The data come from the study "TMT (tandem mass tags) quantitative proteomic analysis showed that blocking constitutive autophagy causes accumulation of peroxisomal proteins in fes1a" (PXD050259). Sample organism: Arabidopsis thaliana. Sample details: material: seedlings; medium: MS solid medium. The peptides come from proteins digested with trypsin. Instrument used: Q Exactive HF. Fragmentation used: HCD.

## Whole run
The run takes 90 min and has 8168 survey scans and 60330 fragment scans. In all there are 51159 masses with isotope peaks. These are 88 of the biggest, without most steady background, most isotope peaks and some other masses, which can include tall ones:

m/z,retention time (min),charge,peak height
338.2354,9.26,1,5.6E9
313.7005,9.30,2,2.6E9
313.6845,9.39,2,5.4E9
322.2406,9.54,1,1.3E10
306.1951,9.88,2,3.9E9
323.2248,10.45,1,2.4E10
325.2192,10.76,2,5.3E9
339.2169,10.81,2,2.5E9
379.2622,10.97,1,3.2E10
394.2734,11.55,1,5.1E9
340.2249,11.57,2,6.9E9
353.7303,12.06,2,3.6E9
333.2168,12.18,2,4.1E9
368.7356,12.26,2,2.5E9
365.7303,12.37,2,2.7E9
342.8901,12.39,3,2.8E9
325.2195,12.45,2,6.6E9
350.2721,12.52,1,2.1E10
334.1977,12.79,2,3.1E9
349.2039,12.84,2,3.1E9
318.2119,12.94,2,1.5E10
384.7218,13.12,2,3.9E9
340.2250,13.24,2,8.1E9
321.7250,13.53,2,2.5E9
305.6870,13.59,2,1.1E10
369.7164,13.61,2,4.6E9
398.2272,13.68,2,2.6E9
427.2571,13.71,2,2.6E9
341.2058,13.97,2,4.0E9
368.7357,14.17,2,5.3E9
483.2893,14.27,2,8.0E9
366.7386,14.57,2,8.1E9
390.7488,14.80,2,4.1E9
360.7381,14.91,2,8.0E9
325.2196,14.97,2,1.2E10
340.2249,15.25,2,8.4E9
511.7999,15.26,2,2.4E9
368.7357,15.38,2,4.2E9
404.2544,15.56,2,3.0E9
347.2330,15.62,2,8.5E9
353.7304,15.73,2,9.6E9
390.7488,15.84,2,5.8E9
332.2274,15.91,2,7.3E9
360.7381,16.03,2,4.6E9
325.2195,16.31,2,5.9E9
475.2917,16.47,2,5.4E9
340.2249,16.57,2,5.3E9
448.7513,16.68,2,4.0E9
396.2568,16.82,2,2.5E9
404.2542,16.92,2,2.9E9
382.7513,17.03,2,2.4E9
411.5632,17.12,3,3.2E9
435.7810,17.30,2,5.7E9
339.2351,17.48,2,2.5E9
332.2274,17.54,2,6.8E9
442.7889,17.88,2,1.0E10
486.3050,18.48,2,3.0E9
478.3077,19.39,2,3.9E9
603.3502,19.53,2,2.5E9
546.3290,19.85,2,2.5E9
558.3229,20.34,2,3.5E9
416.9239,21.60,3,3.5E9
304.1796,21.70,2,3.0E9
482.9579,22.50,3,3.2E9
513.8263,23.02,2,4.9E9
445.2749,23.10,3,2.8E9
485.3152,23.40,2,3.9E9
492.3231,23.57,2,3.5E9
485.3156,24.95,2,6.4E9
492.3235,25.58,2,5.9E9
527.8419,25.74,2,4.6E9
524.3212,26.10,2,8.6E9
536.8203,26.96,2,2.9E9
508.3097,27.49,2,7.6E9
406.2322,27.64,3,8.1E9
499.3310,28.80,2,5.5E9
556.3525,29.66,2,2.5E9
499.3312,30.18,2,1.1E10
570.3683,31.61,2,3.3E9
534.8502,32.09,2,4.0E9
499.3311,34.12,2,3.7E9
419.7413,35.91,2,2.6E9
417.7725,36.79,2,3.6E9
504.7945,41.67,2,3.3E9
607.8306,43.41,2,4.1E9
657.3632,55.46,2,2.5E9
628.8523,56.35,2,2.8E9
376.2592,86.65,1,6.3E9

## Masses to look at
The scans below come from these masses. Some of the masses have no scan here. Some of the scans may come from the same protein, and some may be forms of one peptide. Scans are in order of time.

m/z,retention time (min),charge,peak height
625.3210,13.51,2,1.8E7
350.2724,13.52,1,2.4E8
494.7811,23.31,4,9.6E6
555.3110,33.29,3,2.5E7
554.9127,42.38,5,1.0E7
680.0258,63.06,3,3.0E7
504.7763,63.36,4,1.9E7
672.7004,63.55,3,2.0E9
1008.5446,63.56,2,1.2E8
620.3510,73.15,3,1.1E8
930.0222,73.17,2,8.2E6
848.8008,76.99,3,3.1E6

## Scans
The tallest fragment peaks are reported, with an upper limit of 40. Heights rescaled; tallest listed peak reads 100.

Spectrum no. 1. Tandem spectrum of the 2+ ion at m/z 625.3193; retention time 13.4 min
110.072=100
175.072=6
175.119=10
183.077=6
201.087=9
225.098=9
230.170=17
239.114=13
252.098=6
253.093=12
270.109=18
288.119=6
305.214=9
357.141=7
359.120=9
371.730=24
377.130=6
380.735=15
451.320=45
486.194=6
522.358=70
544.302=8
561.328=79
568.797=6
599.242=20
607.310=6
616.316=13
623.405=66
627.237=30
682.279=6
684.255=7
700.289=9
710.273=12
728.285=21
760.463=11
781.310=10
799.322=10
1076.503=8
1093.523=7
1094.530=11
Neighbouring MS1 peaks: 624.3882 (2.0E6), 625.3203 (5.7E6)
Hits:
1) [Acetyl]-ASSSDHTAK[TMTpro], 99%
Source protein: Bifunctional protein FolD 2 (FOLD2, Q9LHH7)
Peak annotations:
110.072=100 "Imm-H"
175.072=6 "internal SS"
175.119=10 "?"
183.077=6 "b2-H2O"
201.087=9 "b2"
225.098=9 "internal DH-CO"
230.170=17 "?"
239.114=13 "internal HT"
252.098=6 "?"
253.093=12 "internal DH"
270.109=18 "b3-H2O"
288.119=6 "b3"
305.214=9 "cleaved tag"
357.141=7 "b4-H2O"
359.120=9 "?"
371.730=24 "y4-H2O^2+"
377.130=6 "internal SSSD"
380.735=15 "y4^2+"
451.320=45 "y1"
486.194=6 "?"
522.358=70 "y2"
544.302=8 "?"
561.328=79 "?"
568.797=6 "y8^2+"
599.242=20 "a6"
607.310=6 "?"
616.316=13 "prec-H2O^2+"
623.405=66 "y3"
627.237=30 "b6"
682.279=6 "?"
684.255=7 "?"
700.289=9 "a7"
710.273=12 "b7-H2O"
728.285=21 "b7"
760.463=11 "y4"
781.310=10 "b8-H2O"
799.322=10 "b8"
1076.503=8 "?"
1093.523=7 "?"
1094.530=11 "?"

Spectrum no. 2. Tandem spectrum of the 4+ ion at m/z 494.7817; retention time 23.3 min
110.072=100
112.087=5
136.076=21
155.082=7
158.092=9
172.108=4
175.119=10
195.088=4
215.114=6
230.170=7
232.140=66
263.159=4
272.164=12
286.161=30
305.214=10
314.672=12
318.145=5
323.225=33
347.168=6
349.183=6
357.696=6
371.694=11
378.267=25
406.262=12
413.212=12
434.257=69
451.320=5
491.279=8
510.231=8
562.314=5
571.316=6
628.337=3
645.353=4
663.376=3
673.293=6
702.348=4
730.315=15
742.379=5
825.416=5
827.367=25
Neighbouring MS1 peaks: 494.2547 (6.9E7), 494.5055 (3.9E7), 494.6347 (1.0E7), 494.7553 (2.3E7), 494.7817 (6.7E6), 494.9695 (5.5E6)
Hits:
1) [TMTpro]-ADATVTTVHSHTK[TMTpro], 90%
Source protein: Bifunctional protein FolD 2 (FOLD2, Q9LHH7)
Peak annotations:
110.072=100 "Imm-H"
112.087=5 "?"
136.076=21 "?"
155.082=7 "?"
158.092=9 "?"
172.108=4 "?"
175.119=10 "?"
195.088=4 "?"
215.114=6 "?"
230.170=7 "?"
232.140=66 "?"
263.159=4 "?"
272.164=12 "?"
286.161=30 "?"
305.214=10 "cleaved tag"
314.672=12 "?"
318.145=5 "?"
323.225=33 "?"
347.168=6 "?"
349.183=6 "?"
357.696=6 "?"
371.694=11 "?"
378.267=25 "?"
406.262=12 "?"
413.212=12 "?"
434.257=69 "?"
451.320=5 "y1"
491.279=8 "b2"
510.231=8 "?"
562.314=5 "b3"
571.316=6 "?"
628.337=3 "?"
645.353=4 "b4-H2O"
663.376=3 "b4"
673.293=6 "?"
702.348=4 "?"
730.315=15 "?"
742.379=5 "?"
825.416=5 "?"
827.367=25 "?"

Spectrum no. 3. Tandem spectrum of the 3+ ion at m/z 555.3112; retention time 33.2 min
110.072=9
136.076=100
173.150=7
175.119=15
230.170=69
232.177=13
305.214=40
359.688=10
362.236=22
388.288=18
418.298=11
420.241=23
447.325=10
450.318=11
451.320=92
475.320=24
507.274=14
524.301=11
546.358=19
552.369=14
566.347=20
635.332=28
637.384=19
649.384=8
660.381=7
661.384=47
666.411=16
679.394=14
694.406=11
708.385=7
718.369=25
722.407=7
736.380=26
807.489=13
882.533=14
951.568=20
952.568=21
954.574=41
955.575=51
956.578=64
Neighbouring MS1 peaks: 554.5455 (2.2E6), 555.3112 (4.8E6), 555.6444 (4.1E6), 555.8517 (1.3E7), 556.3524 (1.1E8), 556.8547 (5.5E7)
Hits:
1) [TMTpro]-DSQTYVNTK[TMTpro], 99%
Source protein: Bifunctional protein FolD 2 (FOLD2, Q9LHH7)
Peak annotations:
110.072=9 "?"
136.076=100 "Imm-Y"
173.150=7 "?"
175.119=15 "?"
230.170=69 "?"
232.177=13 "?"
305.214=40 "cleaved tag"
359.688=10 "?"
362.236=22 "?"
388.288=18 "?"
418.298=11 "?"
420.241=23 "b1"
447.325=10 "?"
450.318=11 "?"
451.320=92 "y1"
475.320=24 "?"
507.274=14 "b2"
524.301=11 "?"
546.358=19 "?"
552.369=14 "y2"
566.347=20 "?"
635.332=28 "b3"
637.384=19 "?"
649.384=8 "y3-NH3"
660.381=7 "?"
661.384=47 "?"
666.411=16 "y3"
679.394=14 "?"
694.406=11 "?"
708.385=7 "a4"
718.369=25 "b4-H2O"
722.407=7 "?"
736.380=26 "b4"
807.489=13 "?"
882.533=14 "?"
951.568=20 "?"
952.568=21 "?"
954.574=41 "?"
955.575=51 "?"
956.578=64 "?"

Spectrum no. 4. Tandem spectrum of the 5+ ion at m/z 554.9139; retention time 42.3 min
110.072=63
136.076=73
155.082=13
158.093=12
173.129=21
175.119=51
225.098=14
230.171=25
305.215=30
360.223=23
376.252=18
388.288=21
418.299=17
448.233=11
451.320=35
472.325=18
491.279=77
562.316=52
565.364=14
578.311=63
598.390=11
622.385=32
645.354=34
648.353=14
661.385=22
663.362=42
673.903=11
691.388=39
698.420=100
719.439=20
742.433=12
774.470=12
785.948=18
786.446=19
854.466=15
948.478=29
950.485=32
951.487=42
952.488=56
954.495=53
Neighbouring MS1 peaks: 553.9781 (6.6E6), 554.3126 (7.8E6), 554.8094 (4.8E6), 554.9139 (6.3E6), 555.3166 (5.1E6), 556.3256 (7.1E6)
Compared with scan 2, the neutral mass is about 794.44 Da heavier. The peaks in common include that scan's b2, b3 and b4.
Hits:
1) [TMTpro]-ADATVTTVHSHTK[TMTpro]DPEAIIR, 99%
Source protein: Bifunctional protein FolD 2 (FOLD2, Q9LHH7)
Peak annotations:
110.072=63 "Imm-H"
136.076=73 "?"
155.082=13 "?"
158.093=12 "y1-NH3"
173.129=21 "?"
175.119=51 "y1"
225.098=14 "internal HS"
230.171=25 "?"
305.215=30 "cleaved tag"
360.223=23 "?"
376.252=18 "b1"
388.288=21 "?"
418.299=17 "?"
448.233=11 "?"
451.320=35 "?"
472.325=18 "y4"
491.279=77 "b2"
562.316=52 "b3"
565.364=14 "?"
578.311=63 "?"
598.390=11 "?"
622.385=32 "?"
645.354=34 "b4-H2O"
648.353=14 "?"
661.385=22 "?"
663.362=42 "b4"
673.903=11 "y9^2+"
691.388=39 "?"
698.420=100 "y6"
719.439=20 "?"
742.433=12 "y10^2+"
774.470=12 "?"
785.948=18 "y11^2+"
786.446=19 "internal HTK[TMTpro]D"
854.466=15 "?"
948.478=29 "?"
950.485=32 "?"
951.487=42 "?"
952.488=56 "?"
954.495=53 "?"

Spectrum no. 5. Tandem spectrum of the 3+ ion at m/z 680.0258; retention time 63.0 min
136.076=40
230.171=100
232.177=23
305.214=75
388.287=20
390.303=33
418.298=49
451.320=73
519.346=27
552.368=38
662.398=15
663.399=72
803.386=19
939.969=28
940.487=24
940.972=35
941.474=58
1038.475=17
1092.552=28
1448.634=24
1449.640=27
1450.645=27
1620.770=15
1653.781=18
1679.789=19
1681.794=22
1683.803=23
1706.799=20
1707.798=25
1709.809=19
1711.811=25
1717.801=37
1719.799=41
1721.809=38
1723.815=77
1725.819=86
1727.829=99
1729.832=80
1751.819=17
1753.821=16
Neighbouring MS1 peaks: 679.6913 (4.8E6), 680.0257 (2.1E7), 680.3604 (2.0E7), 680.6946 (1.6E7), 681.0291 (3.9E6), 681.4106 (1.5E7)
Hits:
1) [TMTpro]-LTYYTPEYETK[TMTpro] with a sodium ion in place of a proton (+21.982 Da); the site is not settled, 90%
Source protein: Ribulose bisphosphate carboxylase large chain (rbcL, O03042)
Peak annotations:
136.076=40 "Imm-Y"
230.171=100 "?"
232.177=23 "?"
305.214=75 "cleaved tag"
388.287=20 "?"
390.303=33 "a1"
418.298=49 "b1"
451.320=73 "y1"
519.346=27 "b2"
552.368=38 "y2"
662.398=15 "?"
663.399=72 "y3-H2O"
803.386=19 "?"
939.969=28 "?"
940.487=24 "?"
940.972=35 "?"
941.474=58 "?"
1038.475=17 "?"
1092.552=28 "y6"
1448.634=24 "?"
1449.640=27 "?"
1450.645=27 "?"
1620.770=15 "y10"
1653.781=18 "?"
1679.789=19 "?"
1681.794=22 "?"
1683.803=23 "?"
1706.799=20 "?"
1707.798=25 "?"
1709.809=19 "?"
1711.811=25 "?"
1717.801=37 "?"
1719.799=41 "?"
1721.809=38 "?"
1723.815=77 "?"
1725.819=86 "?"
1727.829=99 "?"
1729.832=80 "?"
1751.819=17 "?"
1753.821=16 "?"

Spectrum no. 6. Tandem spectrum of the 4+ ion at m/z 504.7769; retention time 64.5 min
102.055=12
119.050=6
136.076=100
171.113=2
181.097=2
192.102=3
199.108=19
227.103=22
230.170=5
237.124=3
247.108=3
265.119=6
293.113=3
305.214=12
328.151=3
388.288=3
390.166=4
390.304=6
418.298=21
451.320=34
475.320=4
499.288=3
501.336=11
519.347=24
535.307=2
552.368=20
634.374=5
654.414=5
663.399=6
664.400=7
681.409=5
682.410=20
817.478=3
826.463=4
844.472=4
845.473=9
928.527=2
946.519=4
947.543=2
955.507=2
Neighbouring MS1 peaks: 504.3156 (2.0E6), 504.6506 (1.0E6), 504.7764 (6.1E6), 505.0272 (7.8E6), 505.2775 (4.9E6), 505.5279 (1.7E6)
Against scan 5, this peptide measures about 21.98 Da lighter. The peaks in common include that scan's b1, b2, y1 and y2.
Hits:
1) [TMTpro]-LTYYTPEYETK[TMTpro], 99%
Source protein: Ribulose bisphosphate carboxylase large chain (rbcL, O03042)
Peak annotations:
102.055=12 "Imm-E"
119.050=6 "?"
136.076=100 "Imm-Y"
171.113=2 "internal TP-CO"
181.097=2 "internal TP-H2O"
192.102=3 "?"
199.108=19 "internal TP"
227.103=22 "internal PE"
230.170=5 "?"
237.124=3 "internal TY-CO"
247.108=3 "internal TY-H2O"
265.119=6 "internal TY"
293.113=3 "internal EY"
305.214=12 "cleaved tag"
328.151=3 "internal TPE"
388.288=3 "?"
390.166=4 "internal PEY"
390.304=6 "a1"
418.298=21 "b1"
451.320=34 "y1"
475.320=4 "?"
499.288=3 "?"
501.336=11 "b2-H2O"
519.347=24 "b2"
535.307=2 "?"
552.368=20 "y2"
634.374=5 "?"
654.414=5 "a3"
663.399=6 "y3-H2O"
664.400=7 "b3-H2O"
681.409=5 "y3"
682.410=20 "b3"
817.478=3 "a4"
826.463=4 "y4-H2O"
844.472=4 "y4"
845.473=9 "b4"
928.527=2 "?"
946.519=4 "b5"
947.543=2 "?"
955.507=2 "y5-H2O"

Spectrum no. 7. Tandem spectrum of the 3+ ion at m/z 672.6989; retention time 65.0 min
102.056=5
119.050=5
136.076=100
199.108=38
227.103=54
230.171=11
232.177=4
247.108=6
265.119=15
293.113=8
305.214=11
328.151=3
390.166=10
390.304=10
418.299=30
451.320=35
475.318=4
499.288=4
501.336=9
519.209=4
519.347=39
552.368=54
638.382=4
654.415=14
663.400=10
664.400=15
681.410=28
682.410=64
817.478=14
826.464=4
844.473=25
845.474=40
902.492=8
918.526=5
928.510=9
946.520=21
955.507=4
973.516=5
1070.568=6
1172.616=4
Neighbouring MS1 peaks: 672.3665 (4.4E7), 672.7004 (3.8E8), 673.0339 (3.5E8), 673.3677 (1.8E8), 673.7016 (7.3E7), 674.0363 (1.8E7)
Same neutral mass as scan 6, at another charge. Shared peaks include scan 6's b2, b3, b4, b5, y1, y2, y3 and y4.
Hits:
1) [TMTpro]-LTYYTPEYETK[TMTpro], 99%
Source protein: Ribulose bisphosphate carboxylase large chain (rbcL, O03042)
Peak annotations:
102.056=5 "Imm-E"
119.050=5 "?"
136.076=100 "Imm-Y"
199.108=38 "internal TP"
227.103=54 "internal PE"
230.171=11 "?"
232.177=4 "?"
247.108=6 "internal TY-H2O"
265.119=15 "internal TY"
293.113=8 "internal EY"
305.214=11 "cleaved tag"
328.151=3 "internal TPE"
390.166=10 "internal PEY"
390.304=10 "a1"
418.299=30 "b1"
451.320=35 "y1"
475.318=4 "?"
499.288=4 "?"
501.336=9 "b2-H2O"
519.209=4 "internal PEYE"
519.347=39 "b2"
552.368=54 "y2"
638.382=4 "?"
654.415=14 "a3"
663.400=10 "y3-H2O"
664.400=15 "b3-H2O"
681.410=28 "y3"
682.410=64 "b3"
817.478=14 "a4"
826.464=4 "y4-H2O"
844.473=25 "y4"
845.474=40 "b4"
902.492=8 "?"
918.526=5 "a5"
928.510=9 "b5-H2O"
946.520=21 "b5"
955.507=4 "y5-H2O"
973.516=5 "y5"
1070.568=6 "y6"
1172.616=4 "b7"

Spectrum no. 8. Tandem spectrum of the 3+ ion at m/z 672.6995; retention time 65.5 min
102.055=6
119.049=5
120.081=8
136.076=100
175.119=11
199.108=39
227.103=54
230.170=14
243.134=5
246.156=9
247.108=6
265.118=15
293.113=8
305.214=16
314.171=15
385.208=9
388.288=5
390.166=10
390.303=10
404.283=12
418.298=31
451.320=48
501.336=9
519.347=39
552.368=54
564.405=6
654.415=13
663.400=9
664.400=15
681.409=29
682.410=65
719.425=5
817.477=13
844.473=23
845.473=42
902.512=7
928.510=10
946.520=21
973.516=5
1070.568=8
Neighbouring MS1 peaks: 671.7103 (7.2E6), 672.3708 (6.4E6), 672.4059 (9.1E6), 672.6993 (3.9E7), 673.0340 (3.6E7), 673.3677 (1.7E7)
Same precursor as scan 7. Recurring here: that scan's b4, b5, y1, y2, y3, y4, y5 and y6.
Hits:
1) [TMTpro]-LTYYTPEYETK[TMTpro], 99%
Source protein: Ribulose bisphosphate carboxylase large chain (rbcL, O03042)
Peak annotations:
102.055=6 "Imm-E"
119.049=5 "?"
120.081=8 "?"
136.076=100 "Imm-Y"
175.119=11 "?"
199.108=39 "internal TP"
227.103=54 "internal PE"
230.170=14 "?"
243.134=5 "?"
246.156=9 "?"
247.108=6 "internal TY-H2O"
265.118=15 "internal TY"
293.113=8 "internal EY"
305.214=16 "cleaved tag"
314.171=15 "?"
385.208=9 "?"
388.288=5 "?"
390.166=10 "internal PEY"
390.303=10 "a1"
404.283=12 "?"
418.298=31 "b1"
451.320=48 "y1"
501.336=9 "b2-H2O"
519.347=39 "b2"
552.368=54 "y2"
564.405=6 "?"
654.415=13 "a3"
663.400=9 "y3-H2O"
664.400=15 "b3-H2O"
681.409=29 "y3"
682.410=65 "b3"
719.425=5 "?"
817.477=13 "a4"
844.473=23 "y4"
845.473=42 "b4"
902.512=7 "?"
928.510=10 "b5-H2O"
946.520=21 "b5"
973.516=5 "y5"
1070.568=8 "y6"

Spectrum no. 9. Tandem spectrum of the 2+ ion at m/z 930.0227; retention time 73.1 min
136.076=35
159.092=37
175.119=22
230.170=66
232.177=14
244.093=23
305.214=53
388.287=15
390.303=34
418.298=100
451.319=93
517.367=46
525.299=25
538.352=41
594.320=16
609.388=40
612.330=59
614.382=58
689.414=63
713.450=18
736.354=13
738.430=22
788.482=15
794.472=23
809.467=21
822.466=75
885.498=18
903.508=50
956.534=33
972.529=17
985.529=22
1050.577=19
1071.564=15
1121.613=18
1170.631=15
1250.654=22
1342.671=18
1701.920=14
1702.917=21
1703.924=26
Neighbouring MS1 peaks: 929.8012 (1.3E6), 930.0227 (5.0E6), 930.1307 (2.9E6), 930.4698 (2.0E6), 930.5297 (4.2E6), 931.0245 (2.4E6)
Hits:
1) [TMTpro]-LVGDVDFAEASK[TMTpro], 99%
Source protein: Bifunctional protein FolD 2 (FOLD2, Q9LHH7)
Peak annotations:
136.076=35 "?"
159.092=37 "?"
175.119=22 "?"
230.170=66 "?"
232.177=14 "?"
244.093=23 "?"
305.214=53 "cleaved tag"
388.287=15 "?"
390.303=34 "a1"
418.298=100 "b1"
451.319=93 "y1"
517.367=46 "b2"
525.299=25 "?"
538.352=41 "y2"
594.320=16 "?"
609.388=40 "y3"
612.330=59 "?"
614.382=58 "?"
689.414=63 "b4"
713.450=18 "?"
736.354=13 "?"
738.430=22 "y4"
788.482=15 "b5"
794.472=23 "?"
809.467=21 "y5"
822.466=75 "?"
885.498=18 "b6-H2O"
903.508=50 "b6"
956.534=33 "y6"
972.529=17 "?"
985.529=22 "?"
1050.577=19 "b7"
1071.564=15 "y7"
1121.613=18 "b8"
1170.631=15 "y8"
1250.654=22 "b9"
1342.671=18 "y10"
1701.920=14 "?"
1702.917=21 "?"
1703.924=26 "?"

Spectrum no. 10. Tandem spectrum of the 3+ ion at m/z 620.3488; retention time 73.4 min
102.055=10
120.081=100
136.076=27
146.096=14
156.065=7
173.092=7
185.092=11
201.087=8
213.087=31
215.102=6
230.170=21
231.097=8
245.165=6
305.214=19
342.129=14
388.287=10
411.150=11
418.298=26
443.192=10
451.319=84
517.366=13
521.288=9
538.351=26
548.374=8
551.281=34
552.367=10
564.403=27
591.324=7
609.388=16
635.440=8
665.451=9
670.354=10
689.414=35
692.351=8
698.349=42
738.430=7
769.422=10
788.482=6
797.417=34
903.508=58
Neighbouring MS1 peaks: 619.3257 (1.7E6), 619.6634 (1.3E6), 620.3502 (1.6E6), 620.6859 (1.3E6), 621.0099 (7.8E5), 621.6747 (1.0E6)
Same neutral mass as scan 9, in a different charge state and at about the same time. Shared peaks include that scan's b2, b4, b5, b6, y1, y2, y3 and y4.
Hits:
1) [TMTpro]-LVGDVDFAEASK[TMTpro], 99%
Source protein: Bifunctional protein FolD 2 (FOLD2, Q9LHH7)
Peak annotations:
102.055=10 "Imm-E"
120.081=100 "Imm-F"
136.076=27 "?"
146.096=14 "?"
156.065=7 "?"
173.092=7 "internal AE-CO"
185.092=11 "?"
201.087=8 "internal AE"
213.087=31 "?"
215.102=6 "internal DV"
230.170=21 "?"
231.097=8 "?"
245.165=6 "?"
305.214=19 "cleaved tag"
342.129=14 "?"
388.287=10 "?"
411.150=11 "?"
418.298=26 "b1"
443.192=10 "?"
451.319=84 "y1"
517.366=13 "b2"
521.288=9 "?"
538.351=26 "y2"
548.374=8 "?"
551.281=34 "?"
552.367=10 "?"
564.403=27 "?"
591.324=7 "?"
609.388=16 "y3"
635.440=8 "?"
665.451=9 "?"
670.354=10 "?"
689.414=35 "b4"
692.351=8 "?"
698.349=42 "?"
738.430=7 "y4"
769.422=10 "?"
788.482=6 "b5"
797.417=34 "?"
903.508=58 "b6"

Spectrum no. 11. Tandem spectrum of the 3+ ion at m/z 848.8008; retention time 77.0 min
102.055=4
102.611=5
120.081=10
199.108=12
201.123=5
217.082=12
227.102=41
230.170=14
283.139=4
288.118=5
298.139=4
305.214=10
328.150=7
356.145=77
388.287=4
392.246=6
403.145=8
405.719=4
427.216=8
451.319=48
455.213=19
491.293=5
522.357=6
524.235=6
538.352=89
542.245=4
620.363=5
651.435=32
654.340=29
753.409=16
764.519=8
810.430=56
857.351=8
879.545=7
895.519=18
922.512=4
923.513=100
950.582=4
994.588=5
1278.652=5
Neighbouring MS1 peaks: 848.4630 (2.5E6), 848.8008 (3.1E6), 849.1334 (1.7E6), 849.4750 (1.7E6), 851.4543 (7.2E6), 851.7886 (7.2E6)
Hits:
1) [TMTpro]-SFDVGLPEEVSEADLISK[TMTpro] picked at isotope +1, 99%
Source protein: Bifunctional protein FolD 2 (FOLD2, Q9LHH7)
Peak annotations:
102.055=4 "Imm-E"
102.611=5 "?"
120.081=10 "Imm-F"
199.108=12 "internal PE-CO"
201.123=5 "internal IS"
217.082=12 "internal SE"
227.102=41 "internal PE"
230.170=14 "?"
283.139=4 "?"
288.118=5 "internal SEA"
298.139=4 "?"
305.214=10 "cleaved tag"
328.150=7 "?"
356.145=77 "internal PEE"
388.287=4 "?"
392.246=6 "b1"
403.145=8 "internal SEAD"
405.719=4 "?"
427.216=8 "?"
451.319=48 "y1"
455.213=19 "internal PEEV"
491.293=5 "?"
522.357=6 "?"
524.235=6 "?"
538.352=89 "y2"
542.245=4 "internal PEEVS"
620.363=5 "?"
651.435=32 "y3"
654.340=29 "b3"
753.409=16 "b4"
764.519=8 "y4"
810.430=56 "b5"
857.351=8 "?"
879.545=7 "y5"
895.519=18 "a6"
922.512=4 "?"
923.513=100 "b6"
950.582=4 "y6"
994.588=5 "?"
1278.652=5 "b9"

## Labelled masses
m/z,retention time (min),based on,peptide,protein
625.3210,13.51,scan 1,[Acetyl]-ASSSDHTAK[TMTpro],FOLD2
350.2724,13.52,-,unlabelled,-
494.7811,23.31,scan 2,[TMTpro]-ADATVTTVHSHTK[TMTpro],FOLD2
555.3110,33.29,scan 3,[TMTpro]-DSQTYVNTK[TMTpro],FOLD2
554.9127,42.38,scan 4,[TMTpro]-ADATVTTVHSHTK[TMTpro]DPEAIIR,FOLD2
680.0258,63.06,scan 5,"[TMTpro]-LTYYTPEYETK[TMTpro] plus a sodium ion in place of a proton (+21.982 Da), site not determined",rbcL
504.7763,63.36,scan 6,[TMTpro]-LTYYTPEYETK[TMTpro],rbcL
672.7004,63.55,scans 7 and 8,[TMTpro]-LTYYTPEYETK[TMTpro],rbcL
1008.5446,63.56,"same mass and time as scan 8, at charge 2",[TMTpro]-LTYYTPEYETK[TMTpro],rbcL
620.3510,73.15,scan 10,[TMTpro]-LVGDVDFAEASK[TMTpro],FOLD2
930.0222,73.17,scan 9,[TMTpro]-LVGDVDFAEASK[TMTpro],FOLD2
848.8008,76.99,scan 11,[TMTpro]-SFDVGLPEEVSEADLISK[TMTpro] picked at isotope +1,FOLD2

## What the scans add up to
- Scans 1, 2, 3, 4, 9, 10 and 11: 6 peptides of Bifunctional protein FolD 2 (FOLD2, Q9LHH7). These scans cover residues 2-10, 52-60, 71-88, 190-209 and 254-265 of its 299 residues.